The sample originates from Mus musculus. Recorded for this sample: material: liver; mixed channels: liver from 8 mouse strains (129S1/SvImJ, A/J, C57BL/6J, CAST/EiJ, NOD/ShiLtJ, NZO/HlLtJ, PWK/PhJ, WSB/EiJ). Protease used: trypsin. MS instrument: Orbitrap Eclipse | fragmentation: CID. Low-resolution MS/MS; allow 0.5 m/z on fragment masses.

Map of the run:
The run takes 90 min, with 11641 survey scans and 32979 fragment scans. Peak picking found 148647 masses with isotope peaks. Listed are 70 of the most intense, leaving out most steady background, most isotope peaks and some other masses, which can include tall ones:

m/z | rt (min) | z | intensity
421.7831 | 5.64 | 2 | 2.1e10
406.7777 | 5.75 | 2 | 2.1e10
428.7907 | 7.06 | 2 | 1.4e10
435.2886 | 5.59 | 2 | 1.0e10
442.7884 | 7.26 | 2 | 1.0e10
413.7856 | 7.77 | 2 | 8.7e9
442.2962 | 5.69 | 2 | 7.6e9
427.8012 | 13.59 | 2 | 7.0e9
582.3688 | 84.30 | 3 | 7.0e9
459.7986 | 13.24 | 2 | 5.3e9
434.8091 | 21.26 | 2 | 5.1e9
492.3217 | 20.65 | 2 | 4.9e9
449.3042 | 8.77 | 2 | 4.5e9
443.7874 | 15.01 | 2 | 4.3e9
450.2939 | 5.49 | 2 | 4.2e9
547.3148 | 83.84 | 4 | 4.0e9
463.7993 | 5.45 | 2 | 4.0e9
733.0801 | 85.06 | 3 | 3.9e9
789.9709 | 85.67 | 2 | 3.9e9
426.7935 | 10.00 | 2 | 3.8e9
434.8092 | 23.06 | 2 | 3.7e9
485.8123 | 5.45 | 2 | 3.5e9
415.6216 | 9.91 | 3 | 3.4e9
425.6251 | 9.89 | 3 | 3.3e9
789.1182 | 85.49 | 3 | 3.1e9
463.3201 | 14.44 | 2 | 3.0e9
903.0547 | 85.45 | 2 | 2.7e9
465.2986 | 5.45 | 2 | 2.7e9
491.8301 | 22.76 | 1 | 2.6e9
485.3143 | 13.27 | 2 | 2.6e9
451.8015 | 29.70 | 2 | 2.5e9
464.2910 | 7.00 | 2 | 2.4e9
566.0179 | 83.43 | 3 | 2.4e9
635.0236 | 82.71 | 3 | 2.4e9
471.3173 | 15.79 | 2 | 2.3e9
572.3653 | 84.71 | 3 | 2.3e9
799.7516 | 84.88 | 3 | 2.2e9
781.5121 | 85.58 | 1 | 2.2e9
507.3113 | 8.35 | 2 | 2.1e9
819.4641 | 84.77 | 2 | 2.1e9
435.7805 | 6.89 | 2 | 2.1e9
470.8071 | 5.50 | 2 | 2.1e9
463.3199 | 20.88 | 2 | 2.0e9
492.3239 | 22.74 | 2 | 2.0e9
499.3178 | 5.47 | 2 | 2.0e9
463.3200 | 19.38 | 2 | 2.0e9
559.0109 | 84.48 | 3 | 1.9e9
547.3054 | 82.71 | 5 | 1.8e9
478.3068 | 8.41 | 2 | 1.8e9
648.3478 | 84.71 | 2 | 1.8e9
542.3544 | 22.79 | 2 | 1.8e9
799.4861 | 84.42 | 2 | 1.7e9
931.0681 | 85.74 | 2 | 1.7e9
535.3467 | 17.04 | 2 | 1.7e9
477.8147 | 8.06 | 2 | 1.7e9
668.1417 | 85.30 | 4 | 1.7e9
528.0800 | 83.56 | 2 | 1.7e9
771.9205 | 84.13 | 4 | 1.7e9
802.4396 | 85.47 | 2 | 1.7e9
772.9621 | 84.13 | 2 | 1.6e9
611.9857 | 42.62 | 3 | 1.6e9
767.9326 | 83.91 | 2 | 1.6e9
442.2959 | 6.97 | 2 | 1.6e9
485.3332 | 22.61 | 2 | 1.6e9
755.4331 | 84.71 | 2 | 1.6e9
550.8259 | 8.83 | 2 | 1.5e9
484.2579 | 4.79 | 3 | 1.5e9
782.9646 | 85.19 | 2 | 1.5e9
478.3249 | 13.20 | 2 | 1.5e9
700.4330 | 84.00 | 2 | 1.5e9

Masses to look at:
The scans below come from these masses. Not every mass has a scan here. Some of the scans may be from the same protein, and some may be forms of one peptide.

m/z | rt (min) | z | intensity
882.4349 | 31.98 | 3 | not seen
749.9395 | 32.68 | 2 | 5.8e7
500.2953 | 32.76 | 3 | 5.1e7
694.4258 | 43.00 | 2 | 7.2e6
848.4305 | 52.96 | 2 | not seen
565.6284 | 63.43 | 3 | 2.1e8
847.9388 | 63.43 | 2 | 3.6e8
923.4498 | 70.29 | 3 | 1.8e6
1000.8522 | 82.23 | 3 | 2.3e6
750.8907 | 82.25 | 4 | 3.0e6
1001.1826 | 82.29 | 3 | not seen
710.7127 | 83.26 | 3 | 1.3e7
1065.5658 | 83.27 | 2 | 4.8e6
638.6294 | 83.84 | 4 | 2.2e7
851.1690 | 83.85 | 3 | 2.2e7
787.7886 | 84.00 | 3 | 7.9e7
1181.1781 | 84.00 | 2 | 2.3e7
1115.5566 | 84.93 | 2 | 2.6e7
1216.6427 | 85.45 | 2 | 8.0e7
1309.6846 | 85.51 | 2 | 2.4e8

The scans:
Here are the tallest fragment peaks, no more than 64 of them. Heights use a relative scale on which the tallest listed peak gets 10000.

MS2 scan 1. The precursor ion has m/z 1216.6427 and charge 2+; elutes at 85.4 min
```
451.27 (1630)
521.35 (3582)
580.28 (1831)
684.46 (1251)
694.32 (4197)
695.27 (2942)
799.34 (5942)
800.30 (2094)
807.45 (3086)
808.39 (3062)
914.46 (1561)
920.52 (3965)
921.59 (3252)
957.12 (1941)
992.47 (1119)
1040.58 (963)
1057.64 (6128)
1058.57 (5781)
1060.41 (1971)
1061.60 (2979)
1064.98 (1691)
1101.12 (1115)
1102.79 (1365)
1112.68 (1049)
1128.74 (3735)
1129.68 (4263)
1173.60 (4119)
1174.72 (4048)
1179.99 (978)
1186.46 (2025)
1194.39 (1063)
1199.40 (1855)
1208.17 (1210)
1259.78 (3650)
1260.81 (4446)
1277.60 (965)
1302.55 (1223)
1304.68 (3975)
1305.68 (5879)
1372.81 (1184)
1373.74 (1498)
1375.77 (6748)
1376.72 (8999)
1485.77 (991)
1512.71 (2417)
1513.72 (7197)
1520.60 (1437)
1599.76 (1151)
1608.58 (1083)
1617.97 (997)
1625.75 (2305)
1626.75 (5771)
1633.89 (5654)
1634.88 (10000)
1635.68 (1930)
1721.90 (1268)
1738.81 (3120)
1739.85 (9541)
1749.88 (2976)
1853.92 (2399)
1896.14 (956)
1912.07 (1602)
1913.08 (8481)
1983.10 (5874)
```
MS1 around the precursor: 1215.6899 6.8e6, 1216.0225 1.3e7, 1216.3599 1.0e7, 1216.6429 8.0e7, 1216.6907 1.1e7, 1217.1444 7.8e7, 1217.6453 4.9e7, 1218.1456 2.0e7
Candidates:
- [+304.2071]-TDYDNFLMAHLINEK[+304.2071]: confident, 99%
From: Major urinary protein 11 (Mup11, P04938) (or a close relative)
Fragment ions: y1 = 451.27, b2 = 521.35, y2 = 580.28, b3 = 684.46, y3 = 694.32, b4 = 799.34, b4 13C = 800.30, y4 = 807.45, y5 = 920.52, y6-NH3 = 1040.58, y6 = 1057.64, b6 = 1060.41, y7 = 1128.74, b7 = 1173.60, y8 = 1259.78, b8 = 1304.68, y9 = 1372.81, b9 = 1375.77, b10 = 1512.71, b11 = 1625.75, y11 = 1633.89, b12-NH3 = 1721.90, b12 = 1738.81, y13 = 1912.07

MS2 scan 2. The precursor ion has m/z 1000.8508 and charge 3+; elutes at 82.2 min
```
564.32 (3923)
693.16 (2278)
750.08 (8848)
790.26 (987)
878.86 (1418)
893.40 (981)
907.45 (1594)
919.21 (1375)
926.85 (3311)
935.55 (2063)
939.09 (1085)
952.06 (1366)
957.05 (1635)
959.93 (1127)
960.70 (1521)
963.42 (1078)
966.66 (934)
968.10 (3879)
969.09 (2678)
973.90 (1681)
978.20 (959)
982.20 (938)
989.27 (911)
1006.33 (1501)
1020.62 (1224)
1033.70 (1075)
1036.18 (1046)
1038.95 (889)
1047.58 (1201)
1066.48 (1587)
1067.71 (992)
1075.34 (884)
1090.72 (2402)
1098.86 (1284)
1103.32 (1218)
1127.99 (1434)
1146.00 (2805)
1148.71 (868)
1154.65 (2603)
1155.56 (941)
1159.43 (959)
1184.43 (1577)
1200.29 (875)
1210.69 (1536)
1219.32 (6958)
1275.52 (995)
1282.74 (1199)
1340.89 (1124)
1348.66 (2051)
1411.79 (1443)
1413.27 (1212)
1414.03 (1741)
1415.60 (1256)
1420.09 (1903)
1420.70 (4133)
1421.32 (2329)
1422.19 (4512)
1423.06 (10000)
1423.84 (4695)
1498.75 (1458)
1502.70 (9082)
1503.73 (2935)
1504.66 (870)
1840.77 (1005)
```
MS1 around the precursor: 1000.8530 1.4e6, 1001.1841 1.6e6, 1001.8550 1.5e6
Candidates:
- [+304.2071]-MQQENMK[+304.2071]PQEQLTLEPYER: confident, 99%
From: rRNA 2'-O-methyltransferase fibrillarin (Fbl, P35550)
Fragment ions: y4 or b2 = 564.32, b7++ = 750.08, y7 = 907.45, b10++ = 926.85, b5 = 935.55, y13++ = 968.10, b11-H2O++ = 982.20, y8 = 1020.62, y14++ = 1033.70, b12++ = 1047.58, b6 = 1066.48, y15++ = 1090.72, y9 = 1148.71, b14++ = 1154.65, y17++ or b15++ = 1219.32, b18++ = 1414.03, b7 = 1498.75, y12 = 1502.70, y12 13C = 1503.73

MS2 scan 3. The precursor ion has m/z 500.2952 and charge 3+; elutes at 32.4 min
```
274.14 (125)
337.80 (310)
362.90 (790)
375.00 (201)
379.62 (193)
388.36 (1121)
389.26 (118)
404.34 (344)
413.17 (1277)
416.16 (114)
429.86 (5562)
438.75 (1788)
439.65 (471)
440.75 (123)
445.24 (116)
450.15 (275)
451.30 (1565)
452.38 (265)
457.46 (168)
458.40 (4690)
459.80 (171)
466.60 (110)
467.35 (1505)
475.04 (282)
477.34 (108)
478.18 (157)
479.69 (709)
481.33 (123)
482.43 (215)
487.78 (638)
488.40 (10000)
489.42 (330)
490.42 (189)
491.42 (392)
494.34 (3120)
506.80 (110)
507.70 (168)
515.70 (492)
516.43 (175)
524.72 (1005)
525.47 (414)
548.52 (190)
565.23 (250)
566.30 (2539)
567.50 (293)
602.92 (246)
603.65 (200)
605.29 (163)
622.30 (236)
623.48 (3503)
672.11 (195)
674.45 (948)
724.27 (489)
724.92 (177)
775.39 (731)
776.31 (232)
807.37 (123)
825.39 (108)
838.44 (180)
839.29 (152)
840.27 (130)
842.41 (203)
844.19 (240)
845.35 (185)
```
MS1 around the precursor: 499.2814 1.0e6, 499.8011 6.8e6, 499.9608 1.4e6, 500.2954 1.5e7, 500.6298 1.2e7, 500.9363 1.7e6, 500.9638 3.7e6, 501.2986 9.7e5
Candidates:
- [+304.2071]-AGGLATTGDK[+304.2071]: confident, 99%
From: Fructose-1,6-bisphosphatase 1 (Fbp1, Q9QXD6)
Fragment ions: b5++ = 337.80, b6++ = 388.36, y5++ = 413.17, b7-H2O++ = 429.86, b7++ = 438.75, y1 = 451.30, y1 13C = 452.38, b8-H2O++ = 458.40, b8++ = 467.35, precursor-H2O+++ = 494.34, b9++ = 524.72, y2 = 566.30, y2 13C = 567.50, y3 = 623.48, b5 = 674.45, y4 = 724.27, b6 = 775.39, b6 13C = 776.31

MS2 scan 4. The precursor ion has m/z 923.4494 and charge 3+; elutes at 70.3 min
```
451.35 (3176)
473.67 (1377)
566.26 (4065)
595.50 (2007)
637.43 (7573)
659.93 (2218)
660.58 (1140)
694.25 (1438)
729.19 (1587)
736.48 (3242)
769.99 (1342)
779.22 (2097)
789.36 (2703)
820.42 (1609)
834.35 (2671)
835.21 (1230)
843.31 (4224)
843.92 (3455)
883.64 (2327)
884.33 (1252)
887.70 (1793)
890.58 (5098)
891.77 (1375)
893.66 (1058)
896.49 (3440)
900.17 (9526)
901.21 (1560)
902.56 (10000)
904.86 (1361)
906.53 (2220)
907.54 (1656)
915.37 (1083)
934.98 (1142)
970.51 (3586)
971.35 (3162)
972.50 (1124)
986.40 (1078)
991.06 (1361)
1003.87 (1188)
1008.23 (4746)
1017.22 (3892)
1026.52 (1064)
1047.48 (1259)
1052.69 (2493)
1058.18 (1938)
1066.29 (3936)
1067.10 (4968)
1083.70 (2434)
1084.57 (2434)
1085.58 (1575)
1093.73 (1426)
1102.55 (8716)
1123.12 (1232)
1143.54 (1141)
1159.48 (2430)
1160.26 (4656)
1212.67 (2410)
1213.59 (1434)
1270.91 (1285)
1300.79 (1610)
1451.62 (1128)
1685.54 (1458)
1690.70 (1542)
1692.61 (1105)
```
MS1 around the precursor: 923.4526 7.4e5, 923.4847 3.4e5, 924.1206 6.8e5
Candidates:
- [+304.2071]-FHTVRDEEC[+47.9847]SELSM[+15.9949]VADK[+304.2071]: fairly confident, 85%
From: Major urinary protein 11 (Mup11, P04938) (or a close relative)
Fragment ions: y1 = 451.35, y2 = 566.26, b7++ = 595.50, y3 = 637.43, b8++ = 659.93, y4 = 736.48, b10-H2O++ = 769.99, b10++ = 779.22, b4 = 789.36, b11-H2O++ = 834.35, b11++ = 843.31, y5 = 883.64, b12++ = 900.17, y6 = 970.51, b14++ = 1017.22, b15++ = 1066.29, y7 = 1083.70, b17++ or y17++ = 1159.48, y8 = 1212.67, y8 13C = 1213.59

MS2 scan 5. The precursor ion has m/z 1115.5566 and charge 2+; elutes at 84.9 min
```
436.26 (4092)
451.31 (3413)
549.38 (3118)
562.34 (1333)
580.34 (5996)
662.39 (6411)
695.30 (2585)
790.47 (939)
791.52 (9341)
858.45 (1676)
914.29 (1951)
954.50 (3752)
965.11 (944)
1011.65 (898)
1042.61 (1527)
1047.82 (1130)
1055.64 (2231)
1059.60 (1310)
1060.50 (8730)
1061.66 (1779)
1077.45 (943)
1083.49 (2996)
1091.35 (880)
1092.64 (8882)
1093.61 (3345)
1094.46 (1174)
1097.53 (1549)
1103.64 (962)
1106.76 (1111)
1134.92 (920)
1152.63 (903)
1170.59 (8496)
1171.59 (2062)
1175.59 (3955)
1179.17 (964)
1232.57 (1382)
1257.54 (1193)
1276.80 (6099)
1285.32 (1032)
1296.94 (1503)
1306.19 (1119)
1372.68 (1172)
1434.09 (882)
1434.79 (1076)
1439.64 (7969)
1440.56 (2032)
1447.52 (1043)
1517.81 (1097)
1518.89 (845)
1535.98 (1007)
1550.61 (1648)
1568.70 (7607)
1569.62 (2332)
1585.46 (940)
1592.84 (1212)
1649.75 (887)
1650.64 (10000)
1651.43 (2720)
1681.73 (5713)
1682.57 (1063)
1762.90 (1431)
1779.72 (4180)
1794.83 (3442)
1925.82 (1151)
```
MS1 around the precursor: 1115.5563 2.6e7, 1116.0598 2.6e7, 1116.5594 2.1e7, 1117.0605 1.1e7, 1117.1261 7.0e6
Candidates:
- [+304.2071]-MLLEYTDSS[+27.9949]YDEK[+304.2071]: tentative, 60%
- [+304.2071]-MLLEYTDS[+27.9949]SYDEK[+304.2071]: doubtful, 30%
These differ only in where the modification sits.
From: Glutathione S-transferase Mu 1 (Gstm1, P10649)
Fragment ions for the leading candidate: b1 = 436.26, y1 = 451.31, b2 = 549.38, y2-H2O = 562.34, y2 = 580.34, b3 = 662.39, y3 = 695.30, b4 = 791.52, y4 = 858.45, b5 = 954.50, b6 = 1055.64, y6 = 1060.50, y6 13C = 1061.66, precursor-H2O++ = 1106.76, b7-H2O = 1152.63, b7 = 1170.59, b7 13C = 1171.59, y7 = 1175.59, b8 = 1257.54, y8 = 1276.80, b9 = 1372.68, y9 = 1439.64, y9 13C = 1440.56, y10-H2O = 1550.61, y10 = 1568.70, y10 13C = 1569.62, b11 = 1650.64, y11 = 1681.73, y11 13C = 1682.57, b12 = 1779.72, y12 = 1794.83

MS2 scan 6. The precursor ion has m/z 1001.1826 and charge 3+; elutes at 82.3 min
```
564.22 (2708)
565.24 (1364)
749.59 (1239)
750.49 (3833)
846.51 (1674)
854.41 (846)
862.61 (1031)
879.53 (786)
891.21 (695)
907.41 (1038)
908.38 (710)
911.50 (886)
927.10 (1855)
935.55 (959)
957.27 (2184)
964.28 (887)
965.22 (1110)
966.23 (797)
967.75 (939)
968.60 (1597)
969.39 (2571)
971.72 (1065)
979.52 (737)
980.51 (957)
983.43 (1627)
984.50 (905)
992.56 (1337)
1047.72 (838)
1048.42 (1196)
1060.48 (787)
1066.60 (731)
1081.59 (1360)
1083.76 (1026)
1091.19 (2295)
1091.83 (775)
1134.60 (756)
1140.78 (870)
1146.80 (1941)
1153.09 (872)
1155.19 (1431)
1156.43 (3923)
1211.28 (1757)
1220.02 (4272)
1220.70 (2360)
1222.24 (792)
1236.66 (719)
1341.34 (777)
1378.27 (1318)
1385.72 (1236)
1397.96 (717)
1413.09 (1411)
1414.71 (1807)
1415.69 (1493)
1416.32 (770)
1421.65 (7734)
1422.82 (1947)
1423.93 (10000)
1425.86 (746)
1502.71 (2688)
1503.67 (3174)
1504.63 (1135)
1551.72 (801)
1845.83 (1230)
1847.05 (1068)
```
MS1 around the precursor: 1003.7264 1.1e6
Candidates:
- [+304.2071]-MQQENMK[+304.2071]PQEQLTLEPYER as its M+1 isotope: doubtful, 25%
- [+304.2071]-MQQENMK[+304.2071]PQEQ[+0.9840]LTLEPYER: doubtful, 15%
- [+304.2071]-MQ[+0.9840]QENMK[+304.2071]PQEQLTLEPYER: doubtful, 5%
From: rRNA 2'-O-methyltransferase fibrillarin (Fbl, P35550), if the peptide is right
Fragment ions for the leading candidate: y4 or b2 = 564.22, b9++ = 862.61, y7 = 907.41, y7 13C = 908.38, b10++ = 927.10, b5 = 935.55, b12++ = 1047.72, b6-H2O = 1048.42, b6 = 1066.60, y15-H2O++ = 1081.59, y12 = 1502.71

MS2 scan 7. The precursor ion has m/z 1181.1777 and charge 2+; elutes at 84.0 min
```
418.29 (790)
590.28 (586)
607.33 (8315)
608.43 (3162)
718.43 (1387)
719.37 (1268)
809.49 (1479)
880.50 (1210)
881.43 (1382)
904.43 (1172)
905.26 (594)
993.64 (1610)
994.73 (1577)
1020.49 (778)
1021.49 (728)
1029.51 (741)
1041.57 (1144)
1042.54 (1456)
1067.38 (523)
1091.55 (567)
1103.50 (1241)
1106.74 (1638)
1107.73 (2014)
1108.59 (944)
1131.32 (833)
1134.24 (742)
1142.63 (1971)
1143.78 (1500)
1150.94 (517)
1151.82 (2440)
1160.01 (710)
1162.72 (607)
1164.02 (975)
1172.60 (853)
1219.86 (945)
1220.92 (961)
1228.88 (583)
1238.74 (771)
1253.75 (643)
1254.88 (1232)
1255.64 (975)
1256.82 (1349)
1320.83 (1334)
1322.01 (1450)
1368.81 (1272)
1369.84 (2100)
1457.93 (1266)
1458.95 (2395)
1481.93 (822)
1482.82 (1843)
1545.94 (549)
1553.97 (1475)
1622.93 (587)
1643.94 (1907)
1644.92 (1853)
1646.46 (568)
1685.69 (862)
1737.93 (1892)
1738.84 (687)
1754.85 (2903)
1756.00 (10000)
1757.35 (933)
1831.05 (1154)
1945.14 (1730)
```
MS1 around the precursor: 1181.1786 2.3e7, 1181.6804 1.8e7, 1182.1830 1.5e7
Candidates:
- [+304.2071]-INGEWHTIILASDK[+304.2071]R: confident, 99%
From: Major urinary protein 11 (Mup11, P04938) (or a close relative)
Fragment ions: b1 = 418.29, y2-NH3 = 590.28, y2 = 607.33, y2 13C = 608.43, b4 = 718.43, y4 = 809.49, y5 = 880.50, b5 = 904.43, b5 13C = 905.26, y6 = 993.64, b6 = 1041.57, y7 = 1106.74, b7 = 1142.63, b7 13C = 1143.78, y8 = 1219.86, b8-NH3 = 1238.74, y9 = 1320.83, b9 = 1368.81, y10 = 1457.93, b10 = 1481.93, b12-NH3 = 1622.93, y11 = 1643.94, y11 13C = 1644.92, b13-NH3 = 1737.93, b13-NH3 13C = 1738.84, y12-NH3 = 1756.00

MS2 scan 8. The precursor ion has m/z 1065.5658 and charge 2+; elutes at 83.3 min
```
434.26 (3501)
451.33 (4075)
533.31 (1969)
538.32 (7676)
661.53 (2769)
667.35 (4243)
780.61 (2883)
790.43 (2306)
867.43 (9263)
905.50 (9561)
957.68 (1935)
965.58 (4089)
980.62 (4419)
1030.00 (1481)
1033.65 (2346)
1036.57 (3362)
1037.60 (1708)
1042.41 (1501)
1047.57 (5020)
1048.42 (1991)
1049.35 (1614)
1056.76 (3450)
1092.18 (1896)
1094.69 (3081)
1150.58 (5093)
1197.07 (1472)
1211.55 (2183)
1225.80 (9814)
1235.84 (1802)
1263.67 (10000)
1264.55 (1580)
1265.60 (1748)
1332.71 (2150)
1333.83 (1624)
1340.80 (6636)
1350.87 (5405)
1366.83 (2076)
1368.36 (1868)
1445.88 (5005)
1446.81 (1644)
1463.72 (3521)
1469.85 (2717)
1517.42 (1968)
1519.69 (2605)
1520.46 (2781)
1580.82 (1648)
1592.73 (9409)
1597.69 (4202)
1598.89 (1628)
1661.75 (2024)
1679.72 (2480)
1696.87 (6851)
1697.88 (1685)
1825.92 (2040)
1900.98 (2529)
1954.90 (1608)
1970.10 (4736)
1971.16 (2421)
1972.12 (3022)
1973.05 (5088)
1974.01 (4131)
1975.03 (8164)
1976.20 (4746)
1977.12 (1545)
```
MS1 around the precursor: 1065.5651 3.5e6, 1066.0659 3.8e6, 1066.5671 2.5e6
Candidates:
- [+304.2071]-EVQEDMNLSLESK[+304.2071]: confident, 99%
From: Cytochrome P450 7B1 (Cyp7b1, Q60991)
Fragment ions: b1 = 434.26, y1 = 451.33, b2 = 533.31, y2 = 538.32, b3 = 661.53, y3 = 667.35, y4 = 780.61, b4 = 790.43, y5 = 867.43, b5 = 905.50, y6 = 980.62, b6 = 1036.57, b6 13C = 1037.60, precursor-H2O++ = 1056.76, y7 = 1094.69, b7 = 1150.58, y8 = 1225.80, b8 = 1263.67, b8 13C = 1264.55, b9-H2O = 1332.71, b9-H2O 13C = 1333.83, y9 = 1340.80, b10 = 1463.72, y10 = 1469.85, y11-NH3 = 1580.82, b11 = 1592.73, y11 = 1597.69, y11 13C = 1598.89, b12-H2O = 1661.75, b12 = 1679.72, y12 = 1696.87, y12 13C = 1697.88

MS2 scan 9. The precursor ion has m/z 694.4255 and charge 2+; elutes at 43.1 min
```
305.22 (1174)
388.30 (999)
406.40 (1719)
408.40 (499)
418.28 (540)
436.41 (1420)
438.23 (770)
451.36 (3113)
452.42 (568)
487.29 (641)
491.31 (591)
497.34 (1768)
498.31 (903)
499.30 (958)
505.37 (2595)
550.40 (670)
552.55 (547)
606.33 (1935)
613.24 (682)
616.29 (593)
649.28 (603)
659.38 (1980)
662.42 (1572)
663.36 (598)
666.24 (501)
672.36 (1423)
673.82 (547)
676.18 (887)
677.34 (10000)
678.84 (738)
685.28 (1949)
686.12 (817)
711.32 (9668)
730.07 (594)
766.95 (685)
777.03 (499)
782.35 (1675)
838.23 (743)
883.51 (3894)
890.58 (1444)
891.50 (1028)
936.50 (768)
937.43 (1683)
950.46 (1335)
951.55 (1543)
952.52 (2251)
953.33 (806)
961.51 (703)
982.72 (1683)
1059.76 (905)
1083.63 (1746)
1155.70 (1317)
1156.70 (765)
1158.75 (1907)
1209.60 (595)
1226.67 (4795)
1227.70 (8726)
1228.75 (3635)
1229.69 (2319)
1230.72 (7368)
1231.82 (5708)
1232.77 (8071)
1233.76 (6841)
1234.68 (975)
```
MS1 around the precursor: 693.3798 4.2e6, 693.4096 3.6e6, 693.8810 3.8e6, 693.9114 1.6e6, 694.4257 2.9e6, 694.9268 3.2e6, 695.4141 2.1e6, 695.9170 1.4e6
Candidates:
- [+304.2071]-TVTAPYK[+304.2071]: fairly confident, 95%
From: Acyl-coenzyme A synthetase ACSM5, mitochondrial (Acsm5, Q8BGA8)
Fragment ions: b1 = 406.40, y1 = 451.36, y1 13C = 452.42, b2-H2O = 487.29, b2 = 505.37, b3 = 606.33, b4-H2O = 659.38, b4 = 677.34, precursor-H2O++ = 685.28, y3 = 711.32, y4 = 782.35, y5 = 883.51, b6 = 937.43, y6 = 982.72

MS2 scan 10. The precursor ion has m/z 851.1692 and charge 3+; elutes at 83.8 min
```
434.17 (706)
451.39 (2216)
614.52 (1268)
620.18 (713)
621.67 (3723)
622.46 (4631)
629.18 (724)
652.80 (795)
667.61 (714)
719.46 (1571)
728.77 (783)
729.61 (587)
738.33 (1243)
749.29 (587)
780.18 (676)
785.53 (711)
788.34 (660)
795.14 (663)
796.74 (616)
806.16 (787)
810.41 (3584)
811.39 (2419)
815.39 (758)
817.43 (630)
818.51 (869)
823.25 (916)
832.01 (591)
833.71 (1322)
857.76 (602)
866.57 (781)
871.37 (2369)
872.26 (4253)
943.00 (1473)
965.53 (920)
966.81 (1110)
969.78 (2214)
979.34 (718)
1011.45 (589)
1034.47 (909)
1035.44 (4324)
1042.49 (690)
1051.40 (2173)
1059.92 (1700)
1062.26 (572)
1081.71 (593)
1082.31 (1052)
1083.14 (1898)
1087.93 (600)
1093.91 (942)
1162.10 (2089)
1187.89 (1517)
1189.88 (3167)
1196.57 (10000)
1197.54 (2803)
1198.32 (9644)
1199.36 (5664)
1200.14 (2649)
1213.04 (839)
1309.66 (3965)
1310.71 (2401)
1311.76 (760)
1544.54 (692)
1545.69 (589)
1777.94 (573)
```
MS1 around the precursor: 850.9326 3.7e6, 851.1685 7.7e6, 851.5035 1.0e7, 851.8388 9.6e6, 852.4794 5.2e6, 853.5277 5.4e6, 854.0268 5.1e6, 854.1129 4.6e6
Candidates:
- [+304.2071]-ESVVFVQTDK[+304.2071]PVYK[+304.2071]: confident, 99%
From: Murinoglobulin-1 (Mug1, P28665) (or a close relative)
Fragment ions: b1 = 434.17, y1 = 451.39, y2 = 614.52, b3 = 620.18, b4 = 719.46, y4 = 810.41, y4 13C = 811.39, b5 = 866.57, b10++ = 871.37, b6 = 965.53, y11++ = 966.81, b12++ = 969.78, b13++ or y13-NH3++ = 1051.40, y13++ = 1059.92, b9 = 1309.66, b9 13C = 1310.71

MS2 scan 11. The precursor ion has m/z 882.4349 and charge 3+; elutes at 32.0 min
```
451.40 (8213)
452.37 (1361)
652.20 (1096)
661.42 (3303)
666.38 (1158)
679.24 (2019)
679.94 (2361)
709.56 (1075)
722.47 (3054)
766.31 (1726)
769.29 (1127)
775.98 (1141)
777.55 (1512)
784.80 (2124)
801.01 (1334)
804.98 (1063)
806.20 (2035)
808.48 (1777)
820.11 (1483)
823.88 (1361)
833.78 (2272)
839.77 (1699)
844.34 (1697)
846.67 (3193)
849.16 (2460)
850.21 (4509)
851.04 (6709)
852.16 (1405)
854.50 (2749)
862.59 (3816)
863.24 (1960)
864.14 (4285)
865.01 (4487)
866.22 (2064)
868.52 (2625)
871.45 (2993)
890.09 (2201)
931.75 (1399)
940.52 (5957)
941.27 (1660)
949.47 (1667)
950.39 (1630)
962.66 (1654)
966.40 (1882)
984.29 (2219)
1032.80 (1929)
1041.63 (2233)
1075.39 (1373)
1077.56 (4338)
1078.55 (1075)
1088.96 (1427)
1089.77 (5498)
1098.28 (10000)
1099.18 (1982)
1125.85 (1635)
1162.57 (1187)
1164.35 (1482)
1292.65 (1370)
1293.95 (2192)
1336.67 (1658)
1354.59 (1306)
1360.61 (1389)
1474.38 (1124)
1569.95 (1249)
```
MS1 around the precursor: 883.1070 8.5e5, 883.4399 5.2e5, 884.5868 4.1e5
Candidates:
- [+304.2071]-C[+57.0215]EQQVQSQDQENTSDLK[+304.2071]: confident, 99%
From: Leucine-rich repeat flightless-interacting protein 1 (Lrrfip1, Q3UZ39)
Fragment ions: y1 = 451.40, y1 13C = 452.37, b3 = 722.47, y4 = 766.31, y11++ = 784.80, b11-H2O++ = 823.88, y12++ = 849.16, b4 = 850.21, b13++ = 940.52, b5 = 949.47, y14++ = 962.66, b14++ = 984.29, b15++ = 1041.63, b6 = 1077.56, b6 13C = 1078.55, b16++ = 1098.28, b8 = 1292.65

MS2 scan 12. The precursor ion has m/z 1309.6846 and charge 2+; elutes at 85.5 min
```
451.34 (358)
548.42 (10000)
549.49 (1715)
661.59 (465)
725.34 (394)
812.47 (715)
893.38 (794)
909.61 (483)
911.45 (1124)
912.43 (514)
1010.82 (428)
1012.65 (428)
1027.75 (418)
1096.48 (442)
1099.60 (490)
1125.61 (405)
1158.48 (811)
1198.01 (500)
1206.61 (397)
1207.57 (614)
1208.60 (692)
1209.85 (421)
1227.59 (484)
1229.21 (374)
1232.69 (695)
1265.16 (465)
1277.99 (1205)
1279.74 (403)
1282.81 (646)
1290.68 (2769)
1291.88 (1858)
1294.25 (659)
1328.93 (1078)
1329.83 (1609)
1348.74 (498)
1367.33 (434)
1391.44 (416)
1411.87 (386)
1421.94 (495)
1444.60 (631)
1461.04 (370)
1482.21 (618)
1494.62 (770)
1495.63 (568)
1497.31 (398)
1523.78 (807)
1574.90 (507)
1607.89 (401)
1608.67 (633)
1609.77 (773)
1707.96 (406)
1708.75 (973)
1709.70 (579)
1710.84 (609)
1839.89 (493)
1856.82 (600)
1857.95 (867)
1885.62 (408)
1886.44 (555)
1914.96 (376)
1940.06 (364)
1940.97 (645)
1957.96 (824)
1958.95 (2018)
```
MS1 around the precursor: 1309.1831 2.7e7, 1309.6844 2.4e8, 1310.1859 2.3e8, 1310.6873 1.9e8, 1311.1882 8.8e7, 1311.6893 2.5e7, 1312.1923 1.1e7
Candidates:
- [+304.2071]-AGEYSVTYDGFNTFTIPK[+304.2071]: confident, 99%
From: Major urinary protein 11 (Mup11, P04938) (or a close relative)
Fragment ions: y1 = 451.34, y2 = 548.42, y2 13C = 549.49, y3 = 661.59, b4 = 725.34, b5 = 812.47, b6-H2O = 893.38, y5 = 909.61, b6 = 911.45, b6 13C = 912.43, b7 = 1012.65, b9 = 1290.68, b9 13C = 1291.88, y9 = 1328.93, b11 = 1494.62, b11 13C = 1495.63, b12 = 1608.67, b12 13C = 1609.77, y12 = 1707.96, b14-NH3 = 1839.89, b14 = 1856.82, b15-H2O = 1940.06, b15-NH3 = 1940.97, b15 = 1957.96

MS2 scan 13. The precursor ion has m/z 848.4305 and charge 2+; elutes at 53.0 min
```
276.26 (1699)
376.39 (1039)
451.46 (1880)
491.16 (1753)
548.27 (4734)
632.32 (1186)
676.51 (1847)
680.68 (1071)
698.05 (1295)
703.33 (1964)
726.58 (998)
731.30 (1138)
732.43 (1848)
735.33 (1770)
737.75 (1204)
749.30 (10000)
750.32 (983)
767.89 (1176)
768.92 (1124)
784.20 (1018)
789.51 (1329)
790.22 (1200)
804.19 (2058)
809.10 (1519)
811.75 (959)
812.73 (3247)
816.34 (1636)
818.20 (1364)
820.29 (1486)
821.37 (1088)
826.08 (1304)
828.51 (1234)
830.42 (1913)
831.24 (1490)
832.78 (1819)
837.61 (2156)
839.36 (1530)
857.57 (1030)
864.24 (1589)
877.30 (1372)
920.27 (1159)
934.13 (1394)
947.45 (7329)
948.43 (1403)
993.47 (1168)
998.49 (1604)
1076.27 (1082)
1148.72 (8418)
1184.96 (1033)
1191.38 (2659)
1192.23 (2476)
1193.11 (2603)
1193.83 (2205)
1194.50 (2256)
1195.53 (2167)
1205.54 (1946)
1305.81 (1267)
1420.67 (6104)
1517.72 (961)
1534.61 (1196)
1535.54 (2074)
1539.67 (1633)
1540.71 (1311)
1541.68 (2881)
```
Candidates:
- [+304.2071]-ADIVEN[+0.9840]QVMDTR: confident, 99%
From: Glutathione S-transferase Mu 1 (Gstm1, P10649)
Fragment ions: y2 = 276.26, b2 = 491.16, b4 = 703.33, y6-H2O = 731.30, y6 = 749.30, y6 13C = 750.32, precursor-H2O++ = 839.36, y7 = 864.24, b6 = 947.45, b6 13C = 948.43, y8 = 993.47, y10 = 1205.54, b10 = 1420.67

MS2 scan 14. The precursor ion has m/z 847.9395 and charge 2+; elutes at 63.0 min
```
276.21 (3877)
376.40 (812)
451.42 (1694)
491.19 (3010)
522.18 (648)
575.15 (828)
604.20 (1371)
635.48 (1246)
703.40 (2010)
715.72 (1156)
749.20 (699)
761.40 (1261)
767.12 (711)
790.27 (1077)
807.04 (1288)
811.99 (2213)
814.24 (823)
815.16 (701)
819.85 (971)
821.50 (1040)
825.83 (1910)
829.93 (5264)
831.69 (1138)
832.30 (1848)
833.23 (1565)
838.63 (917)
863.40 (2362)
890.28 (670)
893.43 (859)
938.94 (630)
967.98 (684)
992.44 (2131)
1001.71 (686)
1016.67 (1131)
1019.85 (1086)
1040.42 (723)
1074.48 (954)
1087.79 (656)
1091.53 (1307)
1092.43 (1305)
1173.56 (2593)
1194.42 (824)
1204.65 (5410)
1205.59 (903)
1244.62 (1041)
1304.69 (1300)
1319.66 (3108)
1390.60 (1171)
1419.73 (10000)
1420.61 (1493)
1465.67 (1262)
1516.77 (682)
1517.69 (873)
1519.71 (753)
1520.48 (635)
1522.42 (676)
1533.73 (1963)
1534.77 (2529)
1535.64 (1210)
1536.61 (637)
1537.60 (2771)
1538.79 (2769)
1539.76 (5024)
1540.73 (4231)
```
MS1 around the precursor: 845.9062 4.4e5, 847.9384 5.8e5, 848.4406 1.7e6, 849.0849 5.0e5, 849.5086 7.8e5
Relative to scan 13, this peptide measures about 0.98 Da lighter. Shared peaks include scan 13's b2, b4 and y2.
Candidates:
- [+304.2071]-ADIVENQVMDTR: confident, 99%
From: Glutathione S-transferase Mu 1 (Gstm1, P10649)
Fragment ions: y2 = 276.21, b2 = 491.19, y4 = 522.18, y5-NH3 or b3 = 604.20, b4 = 703.40, y7 = 863.40, y8 = 992.44, b7 or y9-NH3 = 1074.48, y9 = 1091.53, b8 = 1173.56, y10 = 1204.65, y10 13C = 1205.59, b9 = 1304.69, y11 = 1319.66, b10 = 1419.73, b10 13C = 1420.61

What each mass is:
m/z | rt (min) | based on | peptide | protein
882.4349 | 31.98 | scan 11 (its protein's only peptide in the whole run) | [+304.2071]-C[+57.0215]EQQVQSQDQENTSDLK[+304.2071] | Lrrfip1 (rests on one peptide)
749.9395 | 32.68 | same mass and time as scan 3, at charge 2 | [+304.2071]-AGGLATTGDK[+304.2071] | Fbp1
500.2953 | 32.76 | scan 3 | [+304.2071]-AGGLATTGDK[+304.2071] | Fbp1
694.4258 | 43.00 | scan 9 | [+304.2071]-TVTAPYK[+304.2071] | Acsm5
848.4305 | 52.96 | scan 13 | [+304.2071]-ADIVEN[+0.9840]QVMDTR | Gstm1
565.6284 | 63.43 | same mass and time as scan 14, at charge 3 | [+304.2071]-ADIVENQVMDTR | Gstm1
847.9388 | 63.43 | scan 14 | [+304.2071]-ADIVENQVMDTR | Gstm1
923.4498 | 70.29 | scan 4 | [+304.2071]-FHTVRDEEC[+47.9847]SELSM[+15.9949]VADK[+304.2071] | Mup11 (or a close relative)
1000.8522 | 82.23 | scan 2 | [+304.2071]-MQQENMK[+304.2071]PQEQLTLEPYER | Fbl
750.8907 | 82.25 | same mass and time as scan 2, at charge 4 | [+304.2071]-MQQENMK[+304.2071]PQEQLTLEPYER | Fbl
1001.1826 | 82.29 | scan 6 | [+304.2071]-MQQENMK[+304.2071]PQEQLTLEPYER as its M+1 isotope (only a guess) | Fbl, if the peptide is right
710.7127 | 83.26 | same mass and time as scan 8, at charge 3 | [+304.2071]-EVQEDMNLSLESK[+304.2071] | Cyp7b1
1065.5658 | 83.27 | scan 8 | [+304.2071]-EVQEDMNLSLESK[+304.2071] | Cyp7b1
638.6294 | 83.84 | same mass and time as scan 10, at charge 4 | [+304.2071]-ESVVFVQTDK[+304.2071]PVYK[+304.2071] | Mug1 (or a close relative)
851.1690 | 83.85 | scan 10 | [+304.2071]-ESVVFVQTDK[+304.2071]PVYK[+304.2071] | Mug1 (or a close relative)
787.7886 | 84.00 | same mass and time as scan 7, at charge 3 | [+304.2071]-INGEWHTIILASDK[+304.2071]R | Mup11 (or a close relative)
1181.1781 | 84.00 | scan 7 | [+304.2071]-INGEWHTIILASDK[+304.2071]R | Mup11 (or a close relative)
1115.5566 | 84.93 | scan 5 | [+304.2071]-MLLEYTDSS[+27.9949]YDEK[+304.2071] (site uncertain) | Gstm1
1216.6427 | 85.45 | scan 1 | [+304.2071]-TDYDNFLMAHLINEK[+304.2071] | Mup11 (or a close relative)
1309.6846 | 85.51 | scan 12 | [+304.2071]-AGEYSVTYDGFNTFTIPK[+304.2071] | Mup11 (or a close relative)

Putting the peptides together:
- Scans 1, 4, 7 and 12: 4 peptides of Major urinary protein 11 (Mup11, P04938). These scans cover residues 34-48, 75-92 and 96-128 of its 181 residues. Each could also come from a close relative.
- Scans 5, 13 and 14: 2 peptides of Glutathione S-transferase Mu 1 (Gstm1, P10649). These scans cover residues 19-31 and 97-108 of its 218 residues.